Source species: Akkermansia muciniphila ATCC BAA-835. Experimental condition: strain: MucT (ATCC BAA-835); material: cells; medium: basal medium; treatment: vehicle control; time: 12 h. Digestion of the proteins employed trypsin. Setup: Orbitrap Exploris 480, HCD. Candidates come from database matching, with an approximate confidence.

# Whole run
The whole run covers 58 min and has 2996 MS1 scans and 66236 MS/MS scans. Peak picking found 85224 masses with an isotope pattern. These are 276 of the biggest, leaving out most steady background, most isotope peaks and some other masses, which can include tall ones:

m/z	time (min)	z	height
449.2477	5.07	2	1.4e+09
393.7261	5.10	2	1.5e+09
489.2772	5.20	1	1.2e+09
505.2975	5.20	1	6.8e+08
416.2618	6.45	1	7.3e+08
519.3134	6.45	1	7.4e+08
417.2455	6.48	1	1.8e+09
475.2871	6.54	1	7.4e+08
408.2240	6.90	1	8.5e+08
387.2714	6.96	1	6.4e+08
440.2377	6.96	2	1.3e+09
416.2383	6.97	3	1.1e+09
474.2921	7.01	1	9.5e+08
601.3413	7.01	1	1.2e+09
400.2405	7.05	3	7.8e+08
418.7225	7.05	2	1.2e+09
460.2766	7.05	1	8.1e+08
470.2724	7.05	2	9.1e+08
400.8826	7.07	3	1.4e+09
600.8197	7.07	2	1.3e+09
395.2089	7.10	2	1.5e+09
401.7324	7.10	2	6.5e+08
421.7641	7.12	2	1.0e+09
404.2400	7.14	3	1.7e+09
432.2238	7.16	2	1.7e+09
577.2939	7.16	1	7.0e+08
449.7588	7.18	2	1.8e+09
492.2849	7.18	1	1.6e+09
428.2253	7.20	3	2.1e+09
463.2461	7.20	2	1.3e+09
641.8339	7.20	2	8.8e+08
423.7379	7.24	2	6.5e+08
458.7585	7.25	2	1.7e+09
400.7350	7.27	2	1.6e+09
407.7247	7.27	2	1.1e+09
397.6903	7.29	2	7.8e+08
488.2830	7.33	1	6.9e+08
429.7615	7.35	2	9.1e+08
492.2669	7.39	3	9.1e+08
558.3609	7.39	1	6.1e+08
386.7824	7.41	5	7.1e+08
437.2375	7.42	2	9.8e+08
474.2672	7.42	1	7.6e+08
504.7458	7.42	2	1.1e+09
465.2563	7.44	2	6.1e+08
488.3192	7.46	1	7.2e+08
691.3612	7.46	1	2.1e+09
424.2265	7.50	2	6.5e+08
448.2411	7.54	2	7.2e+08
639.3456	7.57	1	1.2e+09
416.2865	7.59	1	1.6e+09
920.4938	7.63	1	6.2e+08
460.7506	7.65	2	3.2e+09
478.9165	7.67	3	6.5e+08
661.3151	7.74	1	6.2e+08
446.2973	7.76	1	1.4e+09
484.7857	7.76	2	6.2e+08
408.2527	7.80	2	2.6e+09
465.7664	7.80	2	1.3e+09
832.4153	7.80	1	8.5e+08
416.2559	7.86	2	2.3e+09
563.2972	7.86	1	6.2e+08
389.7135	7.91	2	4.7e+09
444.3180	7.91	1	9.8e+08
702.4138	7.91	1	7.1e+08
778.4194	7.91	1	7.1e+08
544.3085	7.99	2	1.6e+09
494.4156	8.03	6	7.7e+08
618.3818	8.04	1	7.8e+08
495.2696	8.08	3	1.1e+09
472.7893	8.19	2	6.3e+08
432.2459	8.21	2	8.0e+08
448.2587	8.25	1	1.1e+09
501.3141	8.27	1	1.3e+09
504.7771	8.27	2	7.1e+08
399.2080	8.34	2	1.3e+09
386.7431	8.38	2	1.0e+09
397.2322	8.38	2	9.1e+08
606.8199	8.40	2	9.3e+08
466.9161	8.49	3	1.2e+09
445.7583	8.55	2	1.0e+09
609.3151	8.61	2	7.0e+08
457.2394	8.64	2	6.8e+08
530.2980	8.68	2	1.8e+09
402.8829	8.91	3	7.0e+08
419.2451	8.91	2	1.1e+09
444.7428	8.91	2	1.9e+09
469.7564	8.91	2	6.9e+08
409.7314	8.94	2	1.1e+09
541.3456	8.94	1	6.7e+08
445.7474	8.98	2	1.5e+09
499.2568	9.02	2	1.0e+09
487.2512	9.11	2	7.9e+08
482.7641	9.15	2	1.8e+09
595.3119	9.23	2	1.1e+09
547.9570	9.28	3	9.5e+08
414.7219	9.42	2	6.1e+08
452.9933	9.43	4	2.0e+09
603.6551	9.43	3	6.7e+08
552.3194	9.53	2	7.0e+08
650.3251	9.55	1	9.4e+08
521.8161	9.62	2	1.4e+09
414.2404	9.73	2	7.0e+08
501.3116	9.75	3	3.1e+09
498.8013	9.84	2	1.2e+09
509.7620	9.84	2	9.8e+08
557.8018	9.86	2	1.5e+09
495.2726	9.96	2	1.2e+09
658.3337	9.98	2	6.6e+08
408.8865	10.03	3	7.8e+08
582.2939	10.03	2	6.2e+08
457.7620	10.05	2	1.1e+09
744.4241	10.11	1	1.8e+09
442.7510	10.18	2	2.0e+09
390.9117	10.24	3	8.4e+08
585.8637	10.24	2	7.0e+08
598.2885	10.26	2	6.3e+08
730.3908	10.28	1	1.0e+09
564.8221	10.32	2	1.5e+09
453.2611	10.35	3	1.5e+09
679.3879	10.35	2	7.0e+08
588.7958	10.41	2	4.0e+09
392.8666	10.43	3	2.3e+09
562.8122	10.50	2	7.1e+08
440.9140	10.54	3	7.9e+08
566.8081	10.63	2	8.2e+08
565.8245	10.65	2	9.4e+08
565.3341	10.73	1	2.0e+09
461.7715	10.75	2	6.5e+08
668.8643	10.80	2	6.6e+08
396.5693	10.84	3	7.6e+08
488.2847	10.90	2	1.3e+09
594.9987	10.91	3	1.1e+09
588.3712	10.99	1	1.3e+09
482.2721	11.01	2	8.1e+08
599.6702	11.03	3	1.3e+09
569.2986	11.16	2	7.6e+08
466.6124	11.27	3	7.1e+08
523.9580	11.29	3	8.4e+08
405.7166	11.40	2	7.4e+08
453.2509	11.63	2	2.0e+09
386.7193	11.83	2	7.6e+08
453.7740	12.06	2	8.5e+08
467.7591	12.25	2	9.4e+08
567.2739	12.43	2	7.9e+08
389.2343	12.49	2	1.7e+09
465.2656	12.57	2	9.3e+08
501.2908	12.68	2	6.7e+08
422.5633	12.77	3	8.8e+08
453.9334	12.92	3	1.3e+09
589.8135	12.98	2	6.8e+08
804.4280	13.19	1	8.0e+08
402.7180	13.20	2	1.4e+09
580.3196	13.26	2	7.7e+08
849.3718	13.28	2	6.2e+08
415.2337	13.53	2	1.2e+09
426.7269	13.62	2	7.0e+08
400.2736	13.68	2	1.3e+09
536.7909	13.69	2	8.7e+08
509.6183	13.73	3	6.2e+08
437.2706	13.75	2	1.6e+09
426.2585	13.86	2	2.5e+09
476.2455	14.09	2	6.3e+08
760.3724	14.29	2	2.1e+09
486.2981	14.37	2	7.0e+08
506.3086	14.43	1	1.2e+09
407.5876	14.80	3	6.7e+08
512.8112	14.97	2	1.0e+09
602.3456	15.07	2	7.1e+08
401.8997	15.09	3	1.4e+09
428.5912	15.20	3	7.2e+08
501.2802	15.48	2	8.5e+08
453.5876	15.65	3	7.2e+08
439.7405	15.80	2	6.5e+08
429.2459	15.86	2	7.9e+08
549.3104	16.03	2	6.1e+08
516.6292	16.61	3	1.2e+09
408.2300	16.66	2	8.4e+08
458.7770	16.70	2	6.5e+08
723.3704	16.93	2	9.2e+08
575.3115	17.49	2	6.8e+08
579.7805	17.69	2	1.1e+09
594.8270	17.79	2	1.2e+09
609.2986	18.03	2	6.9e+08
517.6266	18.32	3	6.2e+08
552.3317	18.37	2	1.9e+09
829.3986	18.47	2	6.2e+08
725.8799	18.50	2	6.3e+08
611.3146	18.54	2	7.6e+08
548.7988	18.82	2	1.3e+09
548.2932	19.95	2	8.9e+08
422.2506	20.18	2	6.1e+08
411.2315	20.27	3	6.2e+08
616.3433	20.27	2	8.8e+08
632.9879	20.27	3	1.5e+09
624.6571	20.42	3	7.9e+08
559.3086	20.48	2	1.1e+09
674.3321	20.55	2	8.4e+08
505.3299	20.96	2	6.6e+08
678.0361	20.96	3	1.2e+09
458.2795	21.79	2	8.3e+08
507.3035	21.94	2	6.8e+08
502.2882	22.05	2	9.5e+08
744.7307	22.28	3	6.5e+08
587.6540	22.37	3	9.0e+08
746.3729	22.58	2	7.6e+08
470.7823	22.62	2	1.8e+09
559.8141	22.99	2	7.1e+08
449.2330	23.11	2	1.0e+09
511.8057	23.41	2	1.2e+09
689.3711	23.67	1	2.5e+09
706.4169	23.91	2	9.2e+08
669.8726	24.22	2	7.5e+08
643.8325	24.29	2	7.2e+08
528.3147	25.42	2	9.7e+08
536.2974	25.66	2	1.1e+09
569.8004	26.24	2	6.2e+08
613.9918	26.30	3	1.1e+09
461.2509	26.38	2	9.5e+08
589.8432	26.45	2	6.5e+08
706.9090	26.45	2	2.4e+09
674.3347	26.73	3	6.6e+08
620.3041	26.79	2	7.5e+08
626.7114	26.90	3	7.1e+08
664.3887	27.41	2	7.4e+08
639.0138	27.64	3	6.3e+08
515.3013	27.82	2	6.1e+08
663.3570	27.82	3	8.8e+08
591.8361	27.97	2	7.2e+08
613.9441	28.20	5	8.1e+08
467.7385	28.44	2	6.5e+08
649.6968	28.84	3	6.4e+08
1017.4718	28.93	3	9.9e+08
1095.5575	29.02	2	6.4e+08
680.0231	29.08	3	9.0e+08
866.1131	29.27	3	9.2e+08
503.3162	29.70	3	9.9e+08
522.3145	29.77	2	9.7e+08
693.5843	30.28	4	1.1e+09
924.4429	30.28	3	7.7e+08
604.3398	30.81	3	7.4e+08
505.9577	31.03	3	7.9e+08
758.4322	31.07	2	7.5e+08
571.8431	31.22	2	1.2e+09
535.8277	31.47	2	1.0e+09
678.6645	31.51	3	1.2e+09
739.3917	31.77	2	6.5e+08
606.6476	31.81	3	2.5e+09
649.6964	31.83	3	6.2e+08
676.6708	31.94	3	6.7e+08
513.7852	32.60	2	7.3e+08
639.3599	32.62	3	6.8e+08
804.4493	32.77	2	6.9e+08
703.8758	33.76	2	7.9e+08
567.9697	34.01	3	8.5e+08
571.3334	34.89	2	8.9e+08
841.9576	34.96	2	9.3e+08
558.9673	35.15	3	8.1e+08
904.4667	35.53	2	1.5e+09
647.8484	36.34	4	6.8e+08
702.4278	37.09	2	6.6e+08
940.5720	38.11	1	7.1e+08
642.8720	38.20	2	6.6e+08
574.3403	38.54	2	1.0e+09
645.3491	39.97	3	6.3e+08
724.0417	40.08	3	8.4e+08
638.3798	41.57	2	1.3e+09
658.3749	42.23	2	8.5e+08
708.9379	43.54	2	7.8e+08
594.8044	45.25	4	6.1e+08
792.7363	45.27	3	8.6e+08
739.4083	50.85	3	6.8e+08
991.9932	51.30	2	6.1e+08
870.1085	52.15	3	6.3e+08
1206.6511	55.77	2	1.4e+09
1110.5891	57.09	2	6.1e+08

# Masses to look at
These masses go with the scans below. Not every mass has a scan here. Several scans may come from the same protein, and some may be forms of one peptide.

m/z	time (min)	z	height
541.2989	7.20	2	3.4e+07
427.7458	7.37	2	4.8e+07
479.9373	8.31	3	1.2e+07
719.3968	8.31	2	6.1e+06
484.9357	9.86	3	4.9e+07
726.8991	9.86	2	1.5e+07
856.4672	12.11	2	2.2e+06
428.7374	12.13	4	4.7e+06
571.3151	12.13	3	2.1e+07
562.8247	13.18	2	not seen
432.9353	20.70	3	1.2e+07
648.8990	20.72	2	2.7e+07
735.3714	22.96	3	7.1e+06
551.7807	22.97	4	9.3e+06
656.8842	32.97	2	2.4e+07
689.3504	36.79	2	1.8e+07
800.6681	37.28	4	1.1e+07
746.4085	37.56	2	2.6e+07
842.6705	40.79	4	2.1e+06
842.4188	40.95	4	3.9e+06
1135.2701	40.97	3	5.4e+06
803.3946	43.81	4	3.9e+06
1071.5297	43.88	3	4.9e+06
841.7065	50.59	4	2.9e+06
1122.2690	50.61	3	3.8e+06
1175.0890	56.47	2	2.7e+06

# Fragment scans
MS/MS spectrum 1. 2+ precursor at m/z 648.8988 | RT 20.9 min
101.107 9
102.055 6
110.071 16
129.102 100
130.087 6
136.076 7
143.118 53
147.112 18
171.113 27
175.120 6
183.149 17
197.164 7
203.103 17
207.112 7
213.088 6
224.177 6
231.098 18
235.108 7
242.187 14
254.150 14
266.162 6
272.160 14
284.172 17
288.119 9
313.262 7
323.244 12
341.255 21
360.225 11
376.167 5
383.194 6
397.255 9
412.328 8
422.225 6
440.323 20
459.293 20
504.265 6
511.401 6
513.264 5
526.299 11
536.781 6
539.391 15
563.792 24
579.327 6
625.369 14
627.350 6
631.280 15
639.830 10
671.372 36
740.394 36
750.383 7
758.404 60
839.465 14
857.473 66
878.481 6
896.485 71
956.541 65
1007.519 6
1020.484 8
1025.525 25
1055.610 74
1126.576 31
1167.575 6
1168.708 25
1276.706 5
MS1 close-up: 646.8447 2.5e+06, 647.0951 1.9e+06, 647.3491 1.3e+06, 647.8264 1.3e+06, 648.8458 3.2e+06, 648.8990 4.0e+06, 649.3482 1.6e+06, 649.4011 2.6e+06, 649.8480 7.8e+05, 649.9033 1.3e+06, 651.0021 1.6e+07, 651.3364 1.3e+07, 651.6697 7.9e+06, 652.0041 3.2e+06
Ions assigned: 101.107 is a1, 129.102 is y1-18, 130.087 is y1-17, 147.112 is y1, 213.088 is internal-PD, 224.177 is b2-18, 242.187 is b2, 313.262 is a3, 323.244 is b3-18, 341.255 is b3, 360.225 is y4, 412.328 is a4, 440.323 is b4, 459.293 is y5, 539.391 is b5, 671.372 is y7, 740.394 is y8-18, 758.404 is y8, 839.465 is y9-18, 857.473 is y9, 956.541 is y10, 1055.610 is y11
Peptide matches:
  KLVVVSPDVGGVK (secure, 99%)
Protein: Ribose-phosphate pyrophosphokinase (prs, B2UL20)

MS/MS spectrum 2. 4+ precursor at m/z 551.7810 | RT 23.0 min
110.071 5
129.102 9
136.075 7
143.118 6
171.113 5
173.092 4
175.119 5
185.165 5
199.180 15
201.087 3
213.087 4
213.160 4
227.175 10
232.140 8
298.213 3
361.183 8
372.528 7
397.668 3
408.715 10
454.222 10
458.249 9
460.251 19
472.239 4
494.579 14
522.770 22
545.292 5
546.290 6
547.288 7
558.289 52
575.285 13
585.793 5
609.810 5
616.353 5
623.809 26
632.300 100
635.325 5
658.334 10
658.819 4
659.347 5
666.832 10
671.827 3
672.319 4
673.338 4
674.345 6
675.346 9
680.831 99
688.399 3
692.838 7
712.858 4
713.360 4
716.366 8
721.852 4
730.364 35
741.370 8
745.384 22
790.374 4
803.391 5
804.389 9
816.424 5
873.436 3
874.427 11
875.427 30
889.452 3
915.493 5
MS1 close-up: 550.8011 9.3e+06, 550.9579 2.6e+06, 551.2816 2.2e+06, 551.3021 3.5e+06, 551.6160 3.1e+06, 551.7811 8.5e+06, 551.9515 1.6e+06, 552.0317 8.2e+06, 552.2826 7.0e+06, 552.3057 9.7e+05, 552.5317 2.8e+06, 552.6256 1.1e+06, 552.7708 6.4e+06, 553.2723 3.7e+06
Ions assigned: 110.071 is imm(H), 143.118 is internal-IG-28, 171.113 is internal-IG, 173.092 is internal-AT, 175.119 is y1, 185.165 is internal-VI-28, 201.087 is internal-EA, 213.160 is internal-VI, 232.140 is y2, 361.183 is y3, 372.528 is b10(3+), 408.715 is b7(2+), 454.222 is b12(3+), 458.249 is b8(2+), 460.251 is y4, 522.770 is b9(2+), 558.289 is b10(2+), 623.809 is b11(2+), 632.300 is y6, 658.334 is b18(3+), 671.827 is b12-18(2+), 672.319 is b12-17(2+), 680.831 is b12(2+), 721.852 is b13-17(2+), 730.364 is b13(2+), 745.384 is y7, 816.424 is b7, 915.493 is b8
Peptide matches:
  HRVNATHVEAMNVIGDVEGR (secure, 99%)
Protein: Ribose-phosphate pyrophosphokinase (prs, B2UL20)

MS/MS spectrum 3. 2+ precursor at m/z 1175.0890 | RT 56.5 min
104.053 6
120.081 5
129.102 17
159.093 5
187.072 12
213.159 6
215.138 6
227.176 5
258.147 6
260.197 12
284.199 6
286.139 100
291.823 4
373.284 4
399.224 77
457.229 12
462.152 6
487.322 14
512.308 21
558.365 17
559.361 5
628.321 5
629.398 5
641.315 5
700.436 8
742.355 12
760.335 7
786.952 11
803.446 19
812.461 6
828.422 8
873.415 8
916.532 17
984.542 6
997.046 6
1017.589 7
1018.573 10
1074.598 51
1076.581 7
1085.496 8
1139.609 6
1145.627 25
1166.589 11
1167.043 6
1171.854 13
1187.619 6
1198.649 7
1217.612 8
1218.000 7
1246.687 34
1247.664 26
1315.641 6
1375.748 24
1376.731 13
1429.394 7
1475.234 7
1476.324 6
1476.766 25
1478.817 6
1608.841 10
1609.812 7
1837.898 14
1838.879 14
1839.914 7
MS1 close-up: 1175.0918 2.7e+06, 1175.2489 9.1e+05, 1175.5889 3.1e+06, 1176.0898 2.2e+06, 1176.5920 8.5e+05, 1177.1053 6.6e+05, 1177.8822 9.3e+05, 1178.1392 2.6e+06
Ions assigned: 104.053 is imm(M), 129.102 is y1-18, 187.072 is b2, 213.159 is internal-VL, 215.138 is internal-TL, 227.176 is internal-LI, 258.147 is a3, 260.197 is y2, 284.199 is internal-AVL, 286.139 is b3, 373.284 is y3, 399.224 is b4, 457.229 is internal-LIDD, 487.322 is y4, 512.308 is b5, 558.365 is y5, 629.398 is y6, 700.436 is y7, 742.355 is b7, 803.446 is y8, 873.415 is b8, 916.532 is y9, 1017.589 is y10, 1074.598 is y11, 1085.496 is b10-18, 1145.627 is y12, 1166.589 is precursor-17(2+), 1246.687 is y13, 1375.748 is y14, 1476.766 is y15, 1837.898 is y18
Peptide matches:
  DAVLIDDMTETAGTLCAAANILK (secure, 99%)
Protein: Ribose-phosphate pyrophosphokinase (prs, B2UL20)

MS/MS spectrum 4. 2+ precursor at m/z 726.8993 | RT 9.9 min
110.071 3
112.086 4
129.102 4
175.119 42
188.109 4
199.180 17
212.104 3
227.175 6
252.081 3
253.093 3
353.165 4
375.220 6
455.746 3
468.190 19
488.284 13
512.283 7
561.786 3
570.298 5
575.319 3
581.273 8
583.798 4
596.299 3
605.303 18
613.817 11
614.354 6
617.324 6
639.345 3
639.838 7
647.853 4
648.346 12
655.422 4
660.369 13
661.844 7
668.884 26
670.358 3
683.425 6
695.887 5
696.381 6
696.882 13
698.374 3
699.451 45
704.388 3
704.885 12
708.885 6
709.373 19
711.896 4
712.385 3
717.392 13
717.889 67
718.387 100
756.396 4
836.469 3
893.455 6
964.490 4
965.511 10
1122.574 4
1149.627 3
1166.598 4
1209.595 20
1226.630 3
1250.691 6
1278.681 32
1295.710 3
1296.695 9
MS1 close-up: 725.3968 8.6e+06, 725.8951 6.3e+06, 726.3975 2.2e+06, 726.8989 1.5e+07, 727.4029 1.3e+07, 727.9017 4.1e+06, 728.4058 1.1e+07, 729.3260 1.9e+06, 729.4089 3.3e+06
Ions assigned: 110.071 is imm(H), 112.086 is imm(R-17), 175.119 is y1, 199.180 is a2, 227.175 is b2, 455.746 is y7(2+), 488.284 is y4, 561.786 is y10-17(2+), 570.298 is y10(2+), 575.319 is b11(2+), 605.303 is y11-17(2+), 613.817 is y11(2+), 617.324 is y5, 639.838 is b12(2+), 661.844 is y12-17(2+), 670.358 is y12(2+), 717.889 is precursor-18(2+), 718.387 is precursor-17(2+), 756.396 is y6-17, 836.469 is b8, 893.455 is y7-17, 964.490 is y8-17, 965.511 is b9, 1122.574 is y10-17, 1149.627 is b11, 1209.595 is y11-17, 1226.630 is y11, 1250.691 is a12, 1278.681 is b12
Peptide matches:
  IISGTAHRELAER (secure, 99%)
Protein: Ribose-phosphate pyrophosphokinase (prs, B2UL20)

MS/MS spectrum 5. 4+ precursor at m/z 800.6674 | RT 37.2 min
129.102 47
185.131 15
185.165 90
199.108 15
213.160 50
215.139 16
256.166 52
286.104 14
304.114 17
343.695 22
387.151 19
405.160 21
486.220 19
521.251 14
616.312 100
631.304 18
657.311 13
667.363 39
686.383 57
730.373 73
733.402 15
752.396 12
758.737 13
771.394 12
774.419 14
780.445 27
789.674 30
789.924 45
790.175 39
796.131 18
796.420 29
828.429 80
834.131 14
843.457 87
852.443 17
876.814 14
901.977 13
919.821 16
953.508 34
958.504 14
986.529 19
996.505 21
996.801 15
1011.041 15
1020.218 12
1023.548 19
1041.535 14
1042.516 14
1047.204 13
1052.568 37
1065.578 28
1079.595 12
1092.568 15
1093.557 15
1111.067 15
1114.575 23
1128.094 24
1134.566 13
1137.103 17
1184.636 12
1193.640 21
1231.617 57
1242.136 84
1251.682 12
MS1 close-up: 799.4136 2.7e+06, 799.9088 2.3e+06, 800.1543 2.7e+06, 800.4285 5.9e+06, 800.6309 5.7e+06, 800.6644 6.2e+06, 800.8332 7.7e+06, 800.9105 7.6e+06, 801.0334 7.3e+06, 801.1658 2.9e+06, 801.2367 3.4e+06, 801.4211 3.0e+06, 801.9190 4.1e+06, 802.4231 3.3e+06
Ions assigned: 185.165 is a2, 213.160 is b2, 667.363 is y6, 780.445 is y7, 1065.578 is y10, 1251.682 is y12
Peptide matches:
  VLTSDTVPM[+15.9949]AYGPK[+42.0106]VDCISVGDLLGHAVQR (uncertain, 60%)
  none of these (uncertain, 40%)
Protein: a variant or close relative of Ribose-phosphate pyrophosphokinase (prs, B2UL20), if the peptide is right

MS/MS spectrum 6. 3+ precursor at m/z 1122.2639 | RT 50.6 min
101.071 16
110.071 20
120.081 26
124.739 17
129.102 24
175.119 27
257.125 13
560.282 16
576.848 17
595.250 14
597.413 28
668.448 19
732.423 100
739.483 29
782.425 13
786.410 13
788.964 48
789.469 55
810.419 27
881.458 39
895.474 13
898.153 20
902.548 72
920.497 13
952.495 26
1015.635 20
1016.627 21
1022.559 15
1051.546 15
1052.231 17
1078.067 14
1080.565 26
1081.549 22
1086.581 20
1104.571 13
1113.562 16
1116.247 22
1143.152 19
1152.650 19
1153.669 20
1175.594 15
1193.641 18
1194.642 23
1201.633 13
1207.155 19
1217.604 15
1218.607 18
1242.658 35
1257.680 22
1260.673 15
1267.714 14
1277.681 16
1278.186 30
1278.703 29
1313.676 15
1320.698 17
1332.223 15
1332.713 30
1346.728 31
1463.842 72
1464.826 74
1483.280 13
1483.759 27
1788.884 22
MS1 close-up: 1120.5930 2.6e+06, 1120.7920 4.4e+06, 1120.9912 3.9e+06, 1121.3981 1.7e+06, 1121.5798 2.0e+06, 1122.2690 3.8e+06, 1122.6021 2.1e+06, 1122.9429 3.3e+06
Ions assigned: 101.071 is imm(Q), 110.071 is imm(H), 120.081 is imm(F), 175.119 is y1, 560.282 is b5, 576.848 is y10(2+), 597.413 is y5, 668.448 is y6, 732.423 is y13(2+), 739.483 is y7, 782.425 is a7, 788.964 is y14(2+), 789.469 is y14(2+) isotope, 810.419 is b7, 881.458 is b8, 902.548 is y8, 952.495 is b9, 1015.635 is y9, 1051.546 is y28(3+), 1078.067 is y19-17(2+), 1080.565 is b10, 1086.581 is y19(2+), 1116.247 is precursor-18(3+), 1175.594 is b21(2+), 1193.641 is b11, 1194.642 is b11 isotope, 1207.155 is y21(2+), 1242.658 is y22(2+), 1267.714 is y11, 1278.186 is y23(2+), 1313.676 is b23(2+), 1346.728 is y24(2+), 1463.842 is y13, 1788.884 is b16
Peptide matches:
  VLTMDLHAAQIQ[+0.9840]GFFDIPVDHLYAAPVLIR (uncertain, 55%)
  none of these (uncertain, 45%)
Protein: Ribose-phosphate pyrophosphokinase (prs, B2UL20), if the peptide is right

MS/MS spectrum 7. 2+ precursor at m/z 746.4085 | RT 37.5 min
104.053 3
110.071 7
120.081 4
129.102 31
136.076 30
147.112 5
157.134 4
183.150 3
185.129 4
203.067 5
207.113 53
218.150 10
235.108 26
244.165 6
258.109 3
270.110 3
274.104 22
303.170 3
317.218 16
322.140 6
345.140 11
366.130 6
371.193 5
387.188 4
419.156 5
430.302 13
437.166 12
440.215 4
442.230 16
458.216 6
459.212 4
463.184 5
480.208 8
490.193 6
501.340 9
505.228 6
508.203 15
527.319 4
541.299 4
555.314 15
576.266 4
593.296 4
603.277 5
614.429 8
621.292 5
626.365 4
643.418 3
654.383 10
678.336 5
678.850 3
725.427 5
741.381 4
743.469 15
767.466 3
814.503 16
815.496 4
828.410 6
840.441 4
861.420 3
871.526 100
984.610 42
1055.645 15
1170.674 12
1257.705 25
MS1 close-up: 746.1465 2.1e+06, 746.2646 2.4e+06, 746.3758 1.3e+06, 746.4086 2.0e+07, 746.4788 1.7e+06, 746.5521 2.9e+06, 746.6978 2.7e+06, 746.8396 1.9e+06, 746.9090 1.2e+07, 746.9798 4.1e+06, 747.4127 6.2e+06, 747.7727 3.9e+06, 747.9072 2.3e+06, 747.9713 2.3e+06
Ions assigned: 129.102 is y1-18, 136.076 is imm(Y), 147.112 is y1, 157.134 is internal-AL-28, 185.129 is internal-AL, 203.067 is internal-SD, 207.113 is a2, 218.150 is y2, 235.108 is b2, 258.109 is internal-GAE, 274.104 is internal-SDA, 317.218 is y3, 322.140 is b3, 366.130 is internal-YSD, 371.193 is internal-LGAE, 387.188 is internal-SDAL, 419.156 is b4-18, 430.302 is y4, 437.166 is b4, 480.208 is a5, 490.193 is b5-18, 501.340 is y5, 508.203 is b5, 593.296 is a6, 603.277 is b6-18, 614.429 is y6, 621.292 is b6, 743.469 is y7, 814.503 is y8, 871.526 is y9, 984.610 is y10, 1055.645 is y11, 1170.674 is y12, 1257.705 is y13
Peptide matches:
  AYSDALGAELAIVAK (secure, 99%)
Protein: Ribose-phosphate pyrophosphokinase (prs, B2UL20)

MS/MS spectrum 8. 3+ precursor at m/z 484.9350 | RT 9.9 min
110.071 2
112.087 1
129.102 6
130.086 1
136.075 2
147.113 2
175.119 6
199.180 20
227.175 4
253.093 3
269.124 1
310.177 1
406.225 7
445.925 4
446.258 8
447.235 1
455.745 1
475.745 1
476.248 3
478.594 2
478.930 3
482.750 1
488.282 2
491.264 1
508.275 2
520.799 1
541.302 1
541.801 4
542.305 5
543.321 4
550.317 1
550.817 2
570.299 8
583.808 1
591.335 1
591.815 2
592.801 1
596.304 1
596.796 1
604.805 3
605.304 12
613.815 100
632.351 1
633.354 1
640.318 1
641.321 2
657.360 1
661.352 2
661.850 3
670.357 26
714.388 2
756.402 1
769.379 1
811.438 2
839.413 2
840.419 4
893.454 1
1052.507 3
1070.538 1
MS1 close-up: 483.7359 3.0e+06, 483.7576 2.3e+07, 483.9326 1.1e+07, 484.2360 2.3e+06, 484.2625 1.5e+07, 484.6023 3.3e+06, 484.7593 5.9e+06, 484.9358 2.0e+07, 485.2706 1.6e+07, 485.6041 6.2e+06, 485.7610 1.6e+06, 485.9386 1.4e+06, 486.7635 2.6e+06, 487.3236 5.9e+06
The same neutral mass as scan 4, at another charge and at about the same time. Recurring here: scan 4's b2, y1, y4, y7(2+), y10(2+), y11(2+) and y12(2+).
Ions assigned: 110.071 is imm(H), 112.087 is imm(R-17), 175.119 is y1, 199.180 is a2, 227.175 is b2, 447.235 is y7-17(2+), 455.745 is y7(2+), 478.930 is precursor-18(3+), 482.750 is y8-17(2+), 488.282 is y4, 491.264 is y8(2+), 570.299 is y10(2+), 604.805 is y11-18(2+), 605.304 is y11-17(2+), 613.815 is y11(2+), 661.352 is y12-18(2+), 661.850 is y12-17(2+), 670.357 is y12(2+), 756.402 is y6-17, 893.454 is y7-17
Peptide matches:
  IISGTAHRELAER (secure, 99%)
Protein: Ribose-phosphate pyrophosphokinase (prs, B2UL20)

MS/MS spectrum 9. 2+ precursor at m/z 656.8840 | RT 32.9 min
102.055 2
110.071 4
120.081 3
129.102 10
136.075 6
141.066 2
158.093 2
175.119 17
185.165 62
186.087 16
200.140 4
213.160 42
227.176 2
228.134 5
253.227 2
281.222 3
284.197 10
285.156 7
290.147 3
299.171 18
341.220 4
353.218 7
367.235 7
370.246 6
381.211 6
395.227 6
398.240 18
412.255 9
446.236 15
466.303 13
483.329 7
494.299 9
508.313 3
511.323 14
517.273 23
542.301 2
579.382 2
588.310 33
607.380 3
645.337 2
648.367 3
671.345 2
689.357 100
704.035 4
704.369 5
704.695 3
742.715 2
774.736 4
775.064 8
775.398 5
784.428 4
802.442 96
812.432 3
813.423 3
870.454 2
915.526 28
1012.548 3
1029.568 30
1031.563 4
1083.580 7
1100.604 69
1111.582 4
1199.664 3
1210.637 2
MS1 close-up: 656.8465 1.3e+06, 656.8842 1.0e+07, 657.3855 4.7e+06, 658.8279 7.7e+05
Ions assigned: 158.093 is y1-17, 175.119 is y1, 185.165 is a2, 186.087 is internal-AN, 200.140 is internal-NL-28, 213.160 is b2, 227.176 is internal-LL, 228.134 is internal-NL, 284.197 is b3, 285.156 is internal-VAN, 290.147 is y2, 299.171 is internal-ANL, 341.220 is internal-NLL, 370.246 is a4, 381.211 is b4-17, 398.240 is b4, 412.255 is internal-ANLL, 446.236 is y4, 483.329 is a5, 494.299 is b5-17, 511.323 is b5, 517.273 is y5, 588.310 is y6, 607.380 is b6-17, 648.367 is precursor-17(2+), 671.345 is y7-18, 689.357 is y7, 784.428 is y8-18, 802.442 is y8, 915.526 is y9, 1012.548 is y10-17, 1029.568 is y10, 1083.580 is y11-17, 1100.604 is y11, 1199.664 is y12
Peptide matches:
  LVANLLTAAGVDR (secure, 99%)
Protein: Ribose-phosphate pyrophosphokinase (prs, B2UL20)

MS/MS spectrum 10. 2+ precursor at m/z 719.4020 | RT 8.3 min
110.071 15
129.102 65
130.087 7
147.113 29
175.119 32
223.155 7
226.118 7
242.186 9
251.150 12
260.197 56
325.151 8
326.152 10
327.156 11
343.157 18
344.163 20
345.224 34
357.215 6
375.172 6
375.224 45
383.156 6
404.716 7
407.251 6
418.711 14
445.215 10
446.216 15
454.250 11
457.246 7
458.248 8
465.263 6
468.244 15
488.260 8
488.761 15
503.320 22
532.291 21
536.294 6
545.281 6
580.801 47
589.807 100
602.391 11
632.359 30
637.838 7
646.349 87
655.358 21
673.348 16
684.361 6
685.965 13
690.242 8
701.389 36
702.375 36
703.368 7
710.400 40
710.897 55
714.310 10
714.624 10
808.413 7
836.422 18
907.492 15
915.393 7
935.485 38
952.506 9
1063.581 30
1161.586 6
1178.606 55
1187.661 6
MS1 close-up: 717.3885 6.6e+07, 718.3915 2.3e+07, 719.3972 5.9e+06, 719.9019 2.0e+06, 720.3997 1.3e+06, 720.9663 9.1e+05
Ions assigned: 110.071 is imm(H), 129.102 is y1-18, 130.087 is y1-17, 147.113 is y1, 223.155 is a2, 242.186 is y2-18, 251.150 is b2, 260.197 is y2, 357.215 is y3-18, 375.224 is y3, 407.251 is b3, 418.711 is b6(2+), 468.244 is b7(2+), 503.320 is y4, 532.291 is b8(2+), 536.294 is b4, 580.801 is b9-18(2+), 589.807 is b9(2+), 602.391 is y5, 637.838 is b10-17(2+), 646.349 is b10(2+), 673.348 is b5, 710.400 is precursor-18(2+), 710.897 is precursor-18(2+) isotope, 836.422 is b6, 907.492 is a7, 935.485 is b7, 1063.581 is b8, 1161.586 is b9-17, 1178.606 is b9, 1187.661 is y9
Peptide matches:
  HLREHYVKDLK (secure, 99%)
Protein: Ribose-phosphate pyrophosphokinase (prs, B2UL20)

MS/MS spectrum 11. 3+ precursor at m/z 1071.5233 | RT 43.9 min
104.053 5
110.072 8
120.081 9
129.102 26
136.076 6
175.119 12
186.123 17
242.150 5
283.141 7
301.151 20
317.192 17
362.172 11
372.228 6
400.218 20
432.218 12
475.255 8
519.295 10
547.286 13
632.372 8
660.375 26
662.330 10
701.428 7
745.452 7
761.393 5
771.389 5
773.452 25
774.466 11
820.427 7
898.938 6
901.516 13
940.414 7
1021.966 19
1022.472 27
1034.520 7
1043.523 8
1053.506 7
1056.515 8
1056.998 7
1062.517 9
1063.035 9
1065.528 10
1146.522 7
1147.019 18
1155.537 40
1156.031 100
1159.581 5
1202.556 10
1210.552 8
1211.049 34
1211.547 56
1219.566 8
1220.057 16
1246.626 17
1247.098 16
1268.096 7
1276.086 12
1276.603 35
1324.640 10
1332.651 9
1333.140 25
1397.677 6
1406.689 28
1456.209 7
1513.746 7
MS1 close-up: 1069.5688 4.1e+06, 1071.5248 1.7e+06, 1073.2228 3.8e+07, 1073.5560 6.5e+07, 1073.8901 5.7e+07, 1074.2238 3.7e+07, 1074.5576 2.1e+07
Ions assigned: 104.053 is imm(M), 110.072 is imm(H), 120.081 is imm(F), 175.119 is y1, 186.123 is b2, 283.141 is b3-18, 301.151 is b3, 317.192 is y3, 362.172 is internal-DVF, 400.218 is b4, 432.218 is y4, 475.255 is internal-DVFL, 519.295 is a5, 547.286 is b5, 632.372 is a6, 660.375 is b6, 662.330 is y6, 761.393 is y7, 773.452 is b7, 901.516 is b8, 1065.528 is precursor-18(3+), 1211.547 is y22-18(2+), 1219.566 is y11-18, 1268.096 is y23-18(2+), 1324.640 is y24-18(2+), 1332.651 is y12-18, 1333.140 is b24-17(2+)
Peptide matches:
  GKDVFLIQPTCPPTNHNIMELCVMVDAAR (probable, 90%)
Protein: Ribose-phosphate pyrophosphokinase (prs, B2UL20)

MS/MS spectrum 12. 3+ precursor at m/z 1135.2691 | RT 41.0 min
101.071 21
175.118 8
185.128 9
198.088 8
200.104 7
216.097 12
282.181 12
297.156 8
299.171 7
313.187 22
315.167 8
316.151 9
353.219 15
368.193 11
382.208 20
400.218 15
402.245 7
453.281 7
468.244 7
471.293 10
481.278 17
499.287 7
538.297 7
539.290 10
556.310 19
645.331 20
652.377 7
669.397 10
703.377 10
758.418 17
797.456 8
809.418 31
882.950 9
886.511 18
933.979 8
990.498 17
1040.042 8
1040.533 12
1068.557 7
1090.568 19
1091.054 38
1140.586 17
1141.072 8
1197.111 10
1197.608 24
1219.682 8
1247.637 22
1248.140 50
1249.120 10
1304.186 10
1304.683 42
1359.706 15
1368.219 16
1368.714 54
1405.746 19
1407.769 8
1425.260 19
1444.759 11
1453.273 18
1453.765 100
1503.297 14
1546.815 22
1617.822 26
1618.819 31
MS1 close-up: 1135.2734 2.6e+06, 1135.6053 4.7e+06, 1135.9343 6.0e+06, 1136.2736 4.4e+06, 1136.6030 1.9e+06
Ions assigned: 101.071 is imm(Q), 175.118 is y1, 185.128 is b2, 198.088 is internal-QS-18, 200.104 is internal-AQ, 216.097 is internal-QS, 297.156 is internal-QSV-18, 299.171 is internal-GIQ, 313.187 is b3, 315.167 is internal-QSV, 382.208 is b4-18, 400.218 is b4, 402.245 is y3, 471.293 is a5, 481.278 is b5-18, 499.287 is b5, 538.297 is b6-18, 539.290 is b6-17, 556.310 is b6, 645.331 is y5, 652.377 is b7-17, 669.397 is b7, 703.377 is y12(2+), 758.418 is y6, 797.456 is b8, 809.418 is y14(2+), 882.950 is y15(2+), 886.511 is y7, 990.498 is y17(2+), 1040.042 is y18(2+), 1090.568 is y19(2+), 1197.111 is y21(2+), 1197.608 is y21(2+) isotope, 1219.682 is y10, 1247.637 is y22(2+), 1248.140 is y22(2+) isotope, 1304.186 is y23(2+), 1359.706 is y24-17(2+), 1368.219 is y24(2+), 1405.746 is y12, 1407.769 is b14-17, 1444.759 is y26-17(2+), 1453.273 is y26(2+), 1617.822 is y14, 1618.819 is y14 isotope
Peptide matches:
  IAQSVGIQLTNVTVNTFPDGESFVKINENIR (secure, 99%)
Protein: Ribose-phosphate pyrophosphokinase (prs, B2UL20)

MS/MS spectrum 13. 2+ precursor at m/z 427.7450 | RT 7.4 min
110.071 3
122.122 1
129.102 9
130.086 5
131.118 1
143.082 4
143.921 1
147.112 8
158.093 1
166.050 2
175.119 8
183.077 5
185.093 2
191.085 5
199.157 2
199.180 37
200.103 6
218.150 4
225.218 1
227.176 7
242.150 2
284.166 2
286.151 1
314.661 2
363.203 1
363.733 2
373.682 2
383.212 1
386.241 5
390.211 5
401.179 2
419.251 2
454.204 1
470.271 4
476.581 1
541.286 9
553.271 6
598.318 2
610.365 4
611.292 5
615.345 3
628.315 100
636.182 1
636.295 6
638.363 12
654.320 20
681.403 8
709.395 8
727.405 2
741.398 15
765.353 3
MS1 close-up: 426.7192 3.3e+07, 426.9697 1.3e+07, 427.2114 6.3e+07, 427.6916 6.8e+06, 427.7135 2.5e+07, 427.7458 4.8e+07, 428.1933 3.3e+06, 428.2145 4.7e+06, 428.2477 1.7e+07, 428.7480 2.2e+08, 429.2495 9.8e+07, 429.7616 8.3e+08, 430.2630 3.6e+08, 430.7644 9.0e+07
Compared with scan 8, the neutral mass is about 598.31 Da lighter. The peaks in common include scan 8's b2 and y1. Moved by the same mass, divided by the ion's charge: scan 8's y11(2+) to 314.661 (y6(2+) here).
Ions assigned: 110.071 is imm(H), 158.093 is y1-17, 175.119 is y1, 199.180 is a2, 227.176 is b2, 314.661 is y6(2+), 383.212 is y3, 541.286 is y5, 611.292 is y6-17, 628.315 is y6, 741.398 is y7
Peptide matches:
  IISGTAHR (secure, 99%)
Protein: Ribose-phosphate pyrophosphokinase (prs, B2UL20)

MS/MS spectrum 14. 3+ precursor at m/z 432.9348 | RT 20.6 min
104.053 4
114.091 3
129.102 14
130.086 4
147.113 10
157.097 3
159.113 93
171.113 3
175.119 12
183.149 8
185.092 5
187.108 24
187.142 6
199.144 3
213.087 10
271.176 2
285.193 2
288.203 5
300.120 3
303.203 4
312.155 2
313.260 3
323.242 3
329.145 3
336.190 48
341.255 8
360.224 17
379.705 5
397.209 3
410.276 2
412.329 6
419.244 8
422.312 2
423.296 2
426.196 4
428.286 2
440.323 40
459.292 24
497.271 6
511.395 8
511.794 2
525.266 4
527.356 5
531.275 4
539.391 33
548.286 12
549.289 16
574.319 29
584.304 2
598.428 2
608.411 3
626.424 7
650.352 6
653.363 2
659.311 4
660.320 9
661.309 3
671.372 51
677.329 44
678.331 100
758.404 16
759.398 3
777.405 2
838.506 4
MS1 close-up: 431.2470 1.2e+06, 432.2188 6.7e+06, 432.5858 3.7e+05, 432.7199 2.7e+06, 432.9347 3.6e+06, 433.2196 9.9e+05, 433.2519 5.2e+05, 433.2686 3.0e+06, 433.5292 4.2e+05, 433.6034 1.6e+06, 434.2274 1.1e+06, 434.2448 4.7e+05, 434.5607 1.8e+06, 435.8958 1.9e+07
The same neutral mass as scan 1, in a different charge state and at about the same time. Shared peaks include scan 1's b3, b4, b5, y1, y4, y5, y7 and y8.
Ions assigned: 129.102 is y1-18, 130.086 is y1-17, 147.113 is y1, 157.097 is internal-VG, 159.113 is internal-VS-28, 185.092 is internal-SP, 187.108 is internal-VS, 199.144 is internal-VV, 213.087 is internal-PD, 285.193 is y3-18, 300.120 is internal-SPD, 303.203 is y3, 312.155 is internal-PDV, 313.260 is a3, 323.242 is b3-18, 329.145 is internal-DVGG, 336.190 is y7(2+), 341.255 is b3, 360.224 is y4, 379.705 is y8(2+), 412.329 is a4, 422.312 is b4-18, 423.296 is b4-17, 426.196 is internal-PDVGG, 440.323 is b4, 459.292 is y5, 511.395 is a5, 525.266 is internal-PDVGGV, 539.391 is b5, 574.319 is y6, 598.428 is a6, 608.411 is b6-18, 626.424 is b6, 653.363 is y7-18, 671.372 is y7, 758.404 is y8, 838.506 is b8
Peptide matches:
  KLVVVSPDVGGVK (secure, 99%)
Protein: Ribose-phosphate pyrophosphokinase (prs, B2UL20)

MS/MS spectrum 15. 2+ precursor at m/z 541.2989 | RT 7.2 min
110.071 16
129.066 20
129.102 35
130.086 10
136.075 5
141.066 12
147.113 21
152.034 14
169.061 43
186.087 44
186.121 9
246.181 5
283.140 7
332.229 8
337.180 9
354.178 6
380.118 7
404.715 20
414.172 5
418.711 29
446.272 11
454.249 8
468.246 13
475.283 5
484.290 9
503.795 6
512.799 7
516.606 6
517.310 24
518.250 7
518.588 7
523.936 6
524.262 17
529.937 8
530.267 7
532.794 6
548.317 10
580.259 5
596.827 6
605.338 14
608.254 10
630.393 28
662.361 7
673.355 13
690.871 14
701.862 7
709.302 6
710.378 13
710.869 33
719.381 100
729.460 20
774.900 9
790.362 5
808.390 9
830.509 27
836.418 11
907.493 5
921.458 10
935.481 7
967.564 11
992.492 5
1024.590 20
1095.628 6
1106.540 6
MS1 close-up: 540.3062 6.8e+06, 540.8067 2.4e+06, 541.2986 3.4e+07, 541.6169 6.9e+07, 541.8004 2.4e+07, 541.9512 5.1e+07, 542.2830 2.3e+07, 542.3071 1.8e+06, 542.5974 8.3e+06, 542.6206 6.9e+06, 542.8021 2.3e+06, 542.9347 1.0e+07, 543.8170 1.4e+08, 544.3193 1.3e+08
Compared with scan 10, the neutral mass is about 356.21 Da lighter. Recurring here: scan 10's b5, b6, b6(2+), b7, b7(2+) and y1. Shifted by that mass: that scan's y5 to 246.181 (y2 here).
Ions assigned: 110.071 is imm(H), 129.102 is y1-18, 130.086 is y1-17, 136.075 is imm(Y), 147.113 is y1, 246.181 is y2, 337.180 is b5(2+), 418.711 is b6(2+), 468.246 is b7(2+), 673.355 is b5, 836.418 is b6, 907.493 is a7, 935.481 is b7
Peptide matches:
  HLREHYVK (probable, 90%)
Protein: Ribose-phosphate pyrophosphokinase (prs, B2UL20)
Likely interfering peptide: GQGGNNAGHTVIANGKK (3+), giving 186.087 is b2, 332.229 is y3, 414.172 is b5, 446.272 is y4, 517.310 is y5, 630.393 is y6, 729.460 is y7, 830.509 is y8, 967.564 is y9, 1024.590 is y10, 1095.628 is y11, 1106.540 is b12

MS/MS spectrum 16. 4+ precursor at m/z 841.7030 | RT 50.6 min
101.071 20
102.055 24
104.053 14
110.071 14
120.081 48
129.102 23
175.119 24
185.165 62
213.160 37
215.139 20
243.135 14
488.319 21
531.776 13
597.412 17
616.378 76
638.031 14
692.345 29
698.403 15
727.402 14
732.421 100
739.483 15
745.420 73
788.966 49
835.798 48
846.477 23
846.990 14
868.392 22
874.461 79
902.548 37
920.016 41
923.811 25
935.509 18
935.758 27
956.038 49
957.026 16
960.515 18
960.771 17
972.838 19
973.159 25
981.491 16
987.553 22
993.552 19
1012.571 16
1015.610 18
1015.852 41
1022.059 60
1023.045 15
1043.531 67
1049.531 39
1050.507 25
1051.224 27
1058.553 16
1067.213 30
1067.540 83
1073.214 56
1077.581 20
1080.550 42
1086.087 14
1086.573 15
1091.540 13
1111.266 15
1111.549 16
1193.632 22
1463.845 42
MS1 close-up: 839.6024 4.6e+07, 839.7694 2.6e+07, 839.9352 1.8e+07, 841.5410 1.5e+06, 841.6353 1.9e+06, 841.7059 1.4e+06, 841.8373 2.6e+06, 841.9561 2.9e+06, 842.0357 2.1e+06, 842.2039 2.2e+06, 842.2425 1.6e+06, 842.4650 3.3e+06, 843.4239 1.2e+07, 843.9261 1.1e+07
Ions assigned: 101.071 is imm(Q), 104.053 is imm(M), 110.071 is imm(H), 120.081 is imm(F), 175.119 is y1, 185.165 is a2, 213.160 is b2, 531.776 is b10-18(2+), 597.412 is y5, 732.421 is y13(2+), 739.483 is y7, 788.966 is y14(2+), 846.477 is y15(2+), 902.548 is y8, 920.016 is y16(2+), 935.509 is y25(3+), 993.552 is y17(2+), 1022.059 is y18(2+), 1051.224 is y28(3+), 1077.581 is y19-17(2+), 1080.550 is b10, 1086.087 is y19(2+), 1193.632 is b11, 1463.845 is y13
Peptide matches:
  VLTMDLHAAQIQGFFDIPVDHLYAAPVLIR (secure, 99%)
Protein: Ribose-phosphate pyrophosphokinase (prs, B2UL20)
Likely interfering peptide: LRELKEVLSGRGGATLTELSMGMSHDFETAIEEGATLVR (5+), giving 488.319 is y4, 616.378 is y6, 745.420 is y7, 874.461 is y8, 987.553 is y9

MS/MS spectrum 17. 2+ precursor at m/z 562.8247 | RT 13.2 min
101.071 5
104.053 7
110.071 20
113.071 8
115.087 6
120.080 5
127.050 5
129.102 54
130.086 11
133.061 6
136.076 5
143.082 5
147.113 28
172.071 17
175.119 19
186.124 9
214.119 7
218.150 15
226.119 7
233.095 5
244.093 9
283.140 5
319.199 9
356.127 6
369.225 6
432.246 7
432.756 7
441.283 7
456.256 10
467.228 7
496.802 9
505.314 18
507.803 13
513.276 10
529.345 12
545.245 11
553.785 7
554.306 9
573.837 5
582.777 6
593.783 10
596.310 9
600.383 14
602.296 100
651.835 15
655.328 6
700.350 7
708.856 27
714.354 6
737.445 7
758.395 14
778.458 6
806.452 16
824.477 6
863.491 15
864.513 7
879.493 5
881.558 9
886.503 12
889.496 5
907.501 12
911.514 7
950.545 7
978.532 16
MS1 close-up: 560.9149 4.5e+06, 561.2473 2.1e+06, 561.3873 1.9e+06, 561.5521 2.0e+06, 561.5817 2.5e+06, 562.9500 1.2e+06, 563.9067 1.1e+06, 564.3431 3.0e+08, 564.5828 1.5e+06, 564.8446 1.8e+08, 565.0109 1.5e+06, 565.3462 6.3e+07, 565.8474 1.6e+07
Ions assigned: 101.071 is imm(Q), 129.102 is y1-18, 130.086 is y1-17, 147.113 is y1, 218.150 is y2, 244.093 is b2, 319.199 is y3, 441.283 is y8(2+), 496.802 is y9-17(2+), 505.314 is y9(2+), 554.306 is precursor-17(2+), 596.310 is b5, 778.458 is a7, 806.452 is b7, 881.558 is y8, 889.496 is b8-18, 907.501 is b8, 950.545 is a9, 978.532 is b9
Peptide matches:
  DQPRVPITAK (secure, 99%)
Protein: Ribose-phosphate pyrophosphokinase (prs, B2UL20)

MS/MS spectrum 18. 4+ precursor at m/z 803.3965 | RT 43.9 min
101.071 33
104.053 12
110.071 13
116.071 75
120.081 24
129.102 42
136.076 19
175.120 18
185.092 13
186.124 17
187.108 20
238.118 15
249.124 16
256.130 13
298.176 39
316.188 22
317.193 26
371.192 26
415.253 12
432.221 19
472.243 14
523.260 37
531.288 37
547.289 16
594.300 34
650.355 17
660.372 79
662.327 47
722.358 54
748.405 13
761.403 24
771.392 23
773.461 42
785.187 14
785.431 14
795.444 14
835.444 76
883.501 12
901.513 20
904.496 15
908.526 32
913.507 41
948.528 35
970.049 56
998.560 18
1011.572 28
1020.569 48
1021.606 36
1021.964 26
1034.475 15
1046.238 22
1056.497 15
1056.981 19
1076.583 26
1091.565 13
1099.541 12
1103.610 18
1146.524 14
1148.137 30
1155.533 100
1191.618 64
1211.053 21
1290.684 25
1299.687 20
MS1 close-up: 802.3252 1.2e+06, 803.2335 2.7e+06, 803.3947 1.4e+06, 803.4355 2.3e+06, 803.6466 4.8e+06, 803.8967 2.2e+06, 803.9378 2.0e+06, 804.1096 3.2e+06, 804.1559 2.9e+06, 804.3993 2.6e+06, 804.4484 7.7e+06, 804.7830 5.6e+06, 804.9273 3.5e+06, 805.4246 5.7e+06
Ions assigned: 101.071 is imm(Q), 104.053 is imm(M), 110.071 is imm(H), 120.081 is imm(F), 175.120 is y1, 186.124 is b2, 317.193 is y3, 432.221 is y4, 531.288 is y5, 547.289 is b5, 660.372 is b6, 662.327 is y6, 761.403 is y7, 773.461 is b7, 883.501 is b8-18, 901.513 is b8, 998.560 is b9, 1056.497 is y19(2+), 1146.524 is y21-18(2+), 1155.533 is y21(2+), 1211.053 is y22-17(2+), 1299.687 is b12
Peptide matches:
  GKDVFLIQPTCPPT[-18.0106]NHNIM[+15.9949]ELCVMVDAAR (uncertain, 40%)
  GKDVFLIQPT[-18.0106]CPPTNHNIM[+15.9949]ELCVMVDAAR (outside chance, 20%)
  GKDVFLIQPTCPPTNHNIM[+15.9949]E[-18.0106]LCVMVDAAR (outside chance, 20%)
  none of these (outside chance, 20%)
Protein: Ribose-phosphate pyrophosphokinase (prs, B2UL20), if the peptide is right

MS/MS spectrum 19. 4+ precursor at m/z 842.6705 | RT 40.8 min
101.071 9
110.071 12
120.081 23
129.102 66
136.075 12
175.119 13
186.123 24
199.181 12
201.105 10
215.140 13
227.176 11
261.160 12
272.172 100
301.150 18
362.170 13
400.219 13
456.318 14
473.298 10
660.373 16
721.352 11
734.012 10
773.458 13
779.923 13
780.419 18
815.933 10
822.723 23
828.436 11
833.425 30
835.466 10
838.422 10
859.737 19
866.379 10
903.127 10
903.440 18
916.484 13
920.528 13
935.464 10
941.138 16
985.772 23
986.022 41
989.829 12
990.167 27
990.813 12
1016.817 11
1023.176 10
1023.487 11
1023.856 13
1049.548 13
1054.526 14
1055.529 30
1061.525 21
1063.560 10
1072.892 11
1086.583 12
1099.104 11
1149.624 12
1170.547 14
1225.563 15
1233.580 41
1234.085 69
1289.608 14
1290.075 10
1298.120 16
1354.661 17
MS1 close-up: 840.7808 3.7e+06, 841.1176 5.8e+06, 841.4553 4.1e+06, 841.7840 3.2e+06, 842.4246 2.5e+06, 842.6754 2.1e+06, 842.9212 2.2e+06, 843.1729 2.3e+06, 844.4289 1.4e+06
Ions assigned: 101.071 is imm(Q), 110.071 is imm(H), 120.081 is imm(F), 175.119 is y1, 186.123 is b2, 301.150 is b3, 400.219 is b4, 473.298 is y4, 660.373 is b6, 773.458 is b7, 838.422 is precursor-17(4+), 903.440 is y24(3+), 941.138 is y25(3+), 990.167 is y26(3+), 1023.176 is y27(3+), 1061.525 is y28(3+), 1225.563 is y22-17(2+), 1234.085 is y22(2+), 1289.608 is y23-17(2+), 1298.120 is y23(2+), 1354.661 is y24(2+)
Peptide matches:
  GKDVFLIQPTCPPTN[-17.0265]HNIM[+15.9949]ELCVMVDAARR (outside chance, 10%)
  GKDVFLIQPTCPPTN[-17.0265]HNIMELCVM[+15.9949]VDAARR (outside chance, 10%)
  GKDVFLIQPTCPPTNHN[-17.0265]IMELCVM[+15.9949]VDAARR (outside chance, 10%)
  none of these (favoured, 70%)
Protein: Ribose-phosphate pyrophosphokinase (prs, B2UL20), if the peptide is right

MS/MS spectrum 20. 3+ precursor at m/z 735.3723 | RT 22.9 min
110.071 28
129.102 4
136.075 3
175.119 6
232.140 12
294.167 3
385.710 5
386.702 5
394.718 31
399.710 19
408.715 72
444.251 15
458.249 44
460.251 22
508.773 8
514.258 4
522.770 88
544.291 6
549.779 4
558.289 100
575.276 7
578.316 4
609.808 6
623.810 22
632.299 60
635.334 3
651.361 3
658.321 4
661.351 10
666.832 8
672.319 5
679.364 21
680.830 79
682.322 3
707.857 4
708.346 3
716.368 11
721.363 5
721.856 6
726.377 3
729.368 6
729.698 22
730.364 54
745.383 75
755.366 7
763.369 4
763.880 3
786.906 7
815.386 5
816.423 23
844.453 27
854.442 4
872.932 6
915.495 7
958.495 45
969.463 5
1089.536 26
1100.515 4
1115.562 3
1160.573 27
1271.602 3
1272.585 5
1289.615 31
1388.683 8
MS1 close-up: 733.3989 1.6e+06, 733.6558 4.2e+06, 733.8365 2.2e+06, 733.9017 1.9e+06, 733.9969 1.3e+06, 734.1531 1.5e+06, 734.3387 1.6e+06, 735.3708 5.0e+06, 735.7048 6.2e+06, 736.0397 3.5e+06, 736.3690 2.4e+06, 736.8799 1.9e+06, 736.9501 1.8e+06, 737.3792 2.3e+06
Same neutral mass as scan 2, at another charge and at about the same time. Shared peaks include scan 2's b11(2+), b12(2+), b13(2+), y1, y2, y4, y6 and y7.
Ions assigned: 110.071 is imm(H), 175.119 is y1, 232.140 is y2, 294.167 is b2, 399.710 is b7-18(2+), 408.715 is b7(2+), 458.249 is b8(2+), 460.251 is y4, 514.258 is b9-17(2+), 522.770 is b9(2+), 549.779 is b10-17(2+), 558.289 is b10(2+), 575.276 is y5, 578.316 is b5, 623.810 is b11(2+), 632.299 is y6, 661.351 is b6-18, 672.319 is b12-17(2+), 679.364 is b6, 680.830 is b12(2+), 721.363 is b13-18(2+), 721.856 is b13-17(2+), 729.368 is precursor-18(3+), 729.698 is precursor-17(3+), 730.364 is b13(2+), 745.383 is y7, 763.369 is y14(2+), 786.906 is b14(2+), 816.423 is b7, 844.453 is y8, 872.932 is b16(2+), 915.495 is b8, 958.495 is y9, 1089.536 is y10, 1115.562 is b10, 1160.573 is y11, 1271.602 is y12-18, 1272.585 is y12-17, 1289.615 is y12, 1388.683 is y13
Peptide matches:
  HRVNATHVEAMNVIGDVEGR (secure, 99%)
Protein: Ribose-phosphate pyrophosphokinase (prs, B2UL20)

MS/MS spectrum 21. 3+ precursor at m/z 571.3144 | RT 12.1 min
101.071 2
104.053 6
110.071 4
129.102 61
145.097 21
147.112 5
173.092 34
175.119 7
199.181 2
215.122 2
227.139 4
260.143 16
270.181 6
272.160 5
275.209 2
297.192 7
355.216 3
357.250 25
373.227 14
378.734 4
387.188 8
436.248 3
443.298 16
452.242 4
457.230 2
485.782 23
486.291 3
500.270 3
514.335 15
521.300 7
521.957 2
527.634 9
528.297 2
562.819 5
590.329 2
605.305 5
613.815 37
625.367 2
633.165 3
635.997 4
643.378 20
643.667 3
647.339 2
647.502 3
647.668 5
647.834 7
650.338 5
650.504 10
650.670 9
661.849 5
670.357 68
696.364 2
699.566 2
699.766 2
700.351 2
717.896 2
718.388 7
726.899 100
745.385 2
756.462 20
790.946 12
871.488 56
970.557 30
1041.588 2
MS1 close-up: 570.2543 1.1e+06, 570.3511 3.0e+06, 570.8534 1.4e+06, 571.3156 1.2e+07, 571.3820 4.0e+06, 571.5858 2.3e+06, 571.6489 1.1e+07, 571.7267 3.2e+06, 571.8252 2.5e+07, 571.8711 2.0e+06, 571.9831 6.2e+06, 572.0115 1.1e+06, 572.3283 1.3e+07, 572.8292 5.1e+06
Against scan 4, the neutral mass is about 259.14 Da heavier. The peaks in common include that scan's y1, y11(2+) and y12(2+).
Ions assigned: 104.053 is imm(M), 110.071 is imm(H), 175.119 is y1, 260.143 is b2, 355.216 is b3-18, 373.227 is b3, 527.634 is y14(3+), 605.305 is y11-17(2+), 613.815 is y11(2+), 661.849 is y12-17(2+), 670.357 is y12(2+), 717.896 is y13-18(2+), 718.388 is y13-17(2+), 726.899 is y13(2+), 790.946 is y14(2+)
Peptide matches:
  MKIISGTAHRELAER (probable, 90%)
Protein: Ribose-phosphate pyrophosphokinase (prs, B2UL20)
Likely interfering peptide: TAVDLEAPAKK (2+), giving 147.112 is y1, 173.092 is b2, 272.160 is b3, 275.209 is y2, 387.188 is b4, 443.298 is y4, 500.270 is b5, 514.335 is y5, 643.378 is y6, 700.351 is b7, 756.462 is y7, 871.488 is y8, 970.557 is y9, 1041.588 is y10

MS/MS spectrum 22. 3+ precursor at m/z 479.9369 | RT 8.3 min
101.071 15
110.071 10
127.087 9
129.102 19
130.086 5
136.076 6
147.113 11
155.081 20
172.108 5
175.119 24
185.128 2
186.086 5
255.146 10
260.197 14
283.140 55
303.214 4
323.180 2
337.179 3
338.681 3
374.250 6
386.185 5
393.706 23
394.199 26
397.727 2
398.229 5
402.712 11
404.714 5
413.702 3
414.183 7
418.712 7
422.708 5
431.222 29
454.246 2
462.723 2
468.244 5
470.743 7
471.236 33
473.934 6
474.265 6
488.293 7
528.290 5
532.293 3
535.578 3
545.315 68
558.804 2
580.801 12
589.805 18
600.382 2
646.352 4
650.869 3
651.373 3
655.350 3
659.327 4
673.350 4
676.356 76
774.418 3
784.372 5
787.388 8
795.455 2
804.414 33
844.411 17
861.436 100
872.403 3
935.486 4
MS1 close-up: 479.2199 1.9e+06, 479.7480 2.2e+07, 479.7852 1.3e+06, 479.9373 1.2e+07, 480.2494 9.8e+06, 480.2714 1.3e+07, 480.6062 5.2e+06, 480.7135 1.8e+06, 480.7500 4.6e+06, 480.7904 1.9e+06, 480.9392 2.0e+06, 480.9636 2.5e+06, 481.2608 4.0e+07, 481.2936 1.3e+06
Same neutral mass as scan 10, in a different charge state and at about the same time. Shared peaks include that scan's b6(2+), b7, b7(2+), b8(2+), b9(2+), b10(2+), y1 and y2.
Ions assigned: 110.071 is imm(H), 129.102 is y1-18, 130.086 is y1-17, 136.076 is imm(Y), 147.113 is y1, 260.197 is y2, 337.179 is b5(2+), 418.712 is b6(2+), 468.244 is b7(2+), 473.934 is precursor-18(3+), 474.265 is precursor-17(3+), 532.293 is b8(2+), 580.801 is b9-18(2+), 589.805 is b9(2+), 646.352 is b10(2+), 650.869 is y10(2+), 651.373 is y10(2+) isotope, 655.350 is b5-18, 673.350 is b5, 935.486 is b7
Peptide matches:
  HLREHYVKDLK (secure, 99%)
Protein: Ribose-phosphate pyrophosphokinase (prs, B2UL20)

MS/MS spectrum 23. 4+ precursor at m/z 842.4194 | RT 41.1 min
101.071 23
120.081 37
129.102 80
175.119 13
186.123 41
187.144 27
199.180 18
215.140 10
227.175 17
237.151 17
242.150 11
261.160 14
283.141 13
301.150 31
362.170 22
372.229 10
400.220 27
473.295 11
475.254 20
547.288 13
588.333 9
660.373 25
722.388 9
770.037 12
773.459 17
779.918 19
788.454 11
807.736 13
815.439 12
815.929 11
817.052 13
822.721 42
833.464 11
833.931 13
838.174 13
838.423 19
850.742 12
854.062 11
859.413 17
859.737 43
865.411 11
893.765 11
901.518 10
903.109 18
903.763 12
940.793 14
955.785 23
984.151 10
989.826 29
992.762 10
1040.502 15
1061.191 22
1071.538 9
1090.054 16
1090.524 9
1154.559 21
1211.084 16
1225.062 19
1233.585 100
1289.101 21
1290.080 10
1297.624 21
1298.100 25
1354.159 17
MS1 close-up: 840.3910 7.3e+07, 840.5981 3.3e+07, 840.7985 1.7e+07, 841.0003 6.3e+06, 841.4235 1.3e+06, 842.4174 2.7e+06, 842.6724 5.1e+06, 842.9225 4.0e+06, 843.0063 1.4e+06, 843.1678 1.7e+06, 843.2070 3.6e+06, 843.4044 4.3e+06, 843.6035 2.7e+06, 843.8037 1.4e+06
Ions assigned: 101.071 is imm(Q), 120.081 is imm(F), 175.119 is y1, 186.123 is b2, 199.180 is internal-LI-28, 227.175 is internal-LI, 237.151 is y4(2+), 242.150 is internal-IQ, 261.160 is internal-FL, 283.141 is b3-18, 301.150 is b3, 362.170 is internal-DVF, 400.220 is b4, 473.295 is y4, 475.254 is internal-DVFL, 547.288 is b5, 660.373 is b6, 773.459 is b7, 822.721 is y22(3+), 838.174 is precursor-17(4+), 838.423 is precursor-17(4+) isotope, 865.411 is y23(3+), 901.518 is b8, 903.109 is y24(3+), 940.793 is y25(3+), 989.826 is y26(3+), 1061.191 is y28(3+), 1225.062 is y22-17(2+), 1233.585 is y22(2+), 1289.101 is y23-17(2+), 1297.624 is y23(2+), 1354.159 is y24(2+)
Peptide matches:
  GKDVFLIQPTCPPT[-18.0106]NHNIM[+15.9949]ELCVMVDAARR (outside chance, 10%)
  GKDVFLIQPT[-18.0106]CPPTNHNIMELCVM[+15.9949]VDAARR (outside chance, 10%)
  GKDVFLIQPTCPPT[-18.0106]NHNIMELCVM[+15.9949]VDAARR (outside chance, 10%)
  none of these (favoured, 70%)
Protein: Ribose-phosphate pyrophosphokinase (prs, B2UL20), if the peptide is right

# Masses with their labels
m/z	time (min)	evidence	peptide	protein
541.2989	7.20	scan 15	HLREHYVK	prs
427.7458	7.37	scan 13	IISGTAHR	prs
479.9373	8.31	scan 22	HLREHYVKDLK	prs
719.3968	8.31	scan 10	HLREHYVKDLK	prs
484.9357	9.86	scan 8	IISGTAHRELAER	prs
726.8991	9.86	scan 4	IISGTAHRELAER	prs
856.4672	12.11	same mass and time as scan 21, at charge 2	MKIISGTAHRELAER	prs
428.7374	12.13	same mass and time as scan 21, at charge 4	MKIISGTAHRELAER	prs
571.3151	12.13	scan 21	MKIISGTAHRELAER	prs
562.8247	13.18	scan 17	DQPRVPITAK	prs
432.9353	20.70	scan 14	KLVVVSPDVGGVK	prs
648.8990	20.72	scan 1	KLVVVSPDVGGVK	prs
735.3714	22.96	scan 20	HRVNATHVEAMNVIGDVEGR	prs
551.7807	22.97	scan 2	HRVNATHVEAMNVIGDVEGR	prs
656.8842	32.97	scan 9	LVANLLTAAGVDR	prs
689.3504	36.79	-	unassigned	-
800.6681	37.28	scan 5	VLTSDTVPM[+15.9949]AYGPK[+42.0106]VDCISVGDLLGHAVQR (uncertain)	a variant or close relative of prs, if the peptide is right
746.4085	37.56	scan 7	AYSDALGAELAIVAK	prs
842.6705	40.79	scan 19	GKDVFLIQPTCPPTN[-17.0265]HNIM[+15.9949]ELCVMVDAARR (only a guess)	prs, if the peptide is right
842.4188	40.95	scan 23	GKDVFLIQPTCPPT[-18.0106]NHNIM[+15.9949]ELCVMVDAARR (only a guess)	prs, if the peptide is right
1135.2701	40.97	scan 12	IAQSVGIQLTNVTVNTFPDGESFVKINENIR	prs
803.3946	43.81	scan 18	GKDVFLIQPTCPPT[-18.0106]NHNIM[+15.9949]ELCVMVDAAR (only a guess)	prs, if the peptide is right
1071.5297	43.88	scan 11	GKDVFLIQPTCPPTNHNIMELCVMVDAAR	prs
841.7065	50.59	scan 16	VLTMDLHAAQIQGFFDIPVDHLYAAPVLIR	prs
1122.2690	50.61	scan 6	VLTMDLHAAQIQ[+0.9840]GFFDIPVDHLYAAPVLIR (uncertain)	prs, if the peptide is right
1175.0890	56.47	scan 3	DAVLIDDMTETAGTLCAAANILK	prs

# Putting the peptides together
- Scans 1, 2, 3, 4, 7, 8, 9, 10, 11, 12, 13, 14, 15, 16, 17, 20, 21 and 22: 14 peptides of Ribose-phosphate pyrophosphokinase (prs, B2UL20). These scans cover residues 1-75, 98-174 and 178-235 of its 309 residues. Scans 5, 6, 18, 19 and 23 may belong here too.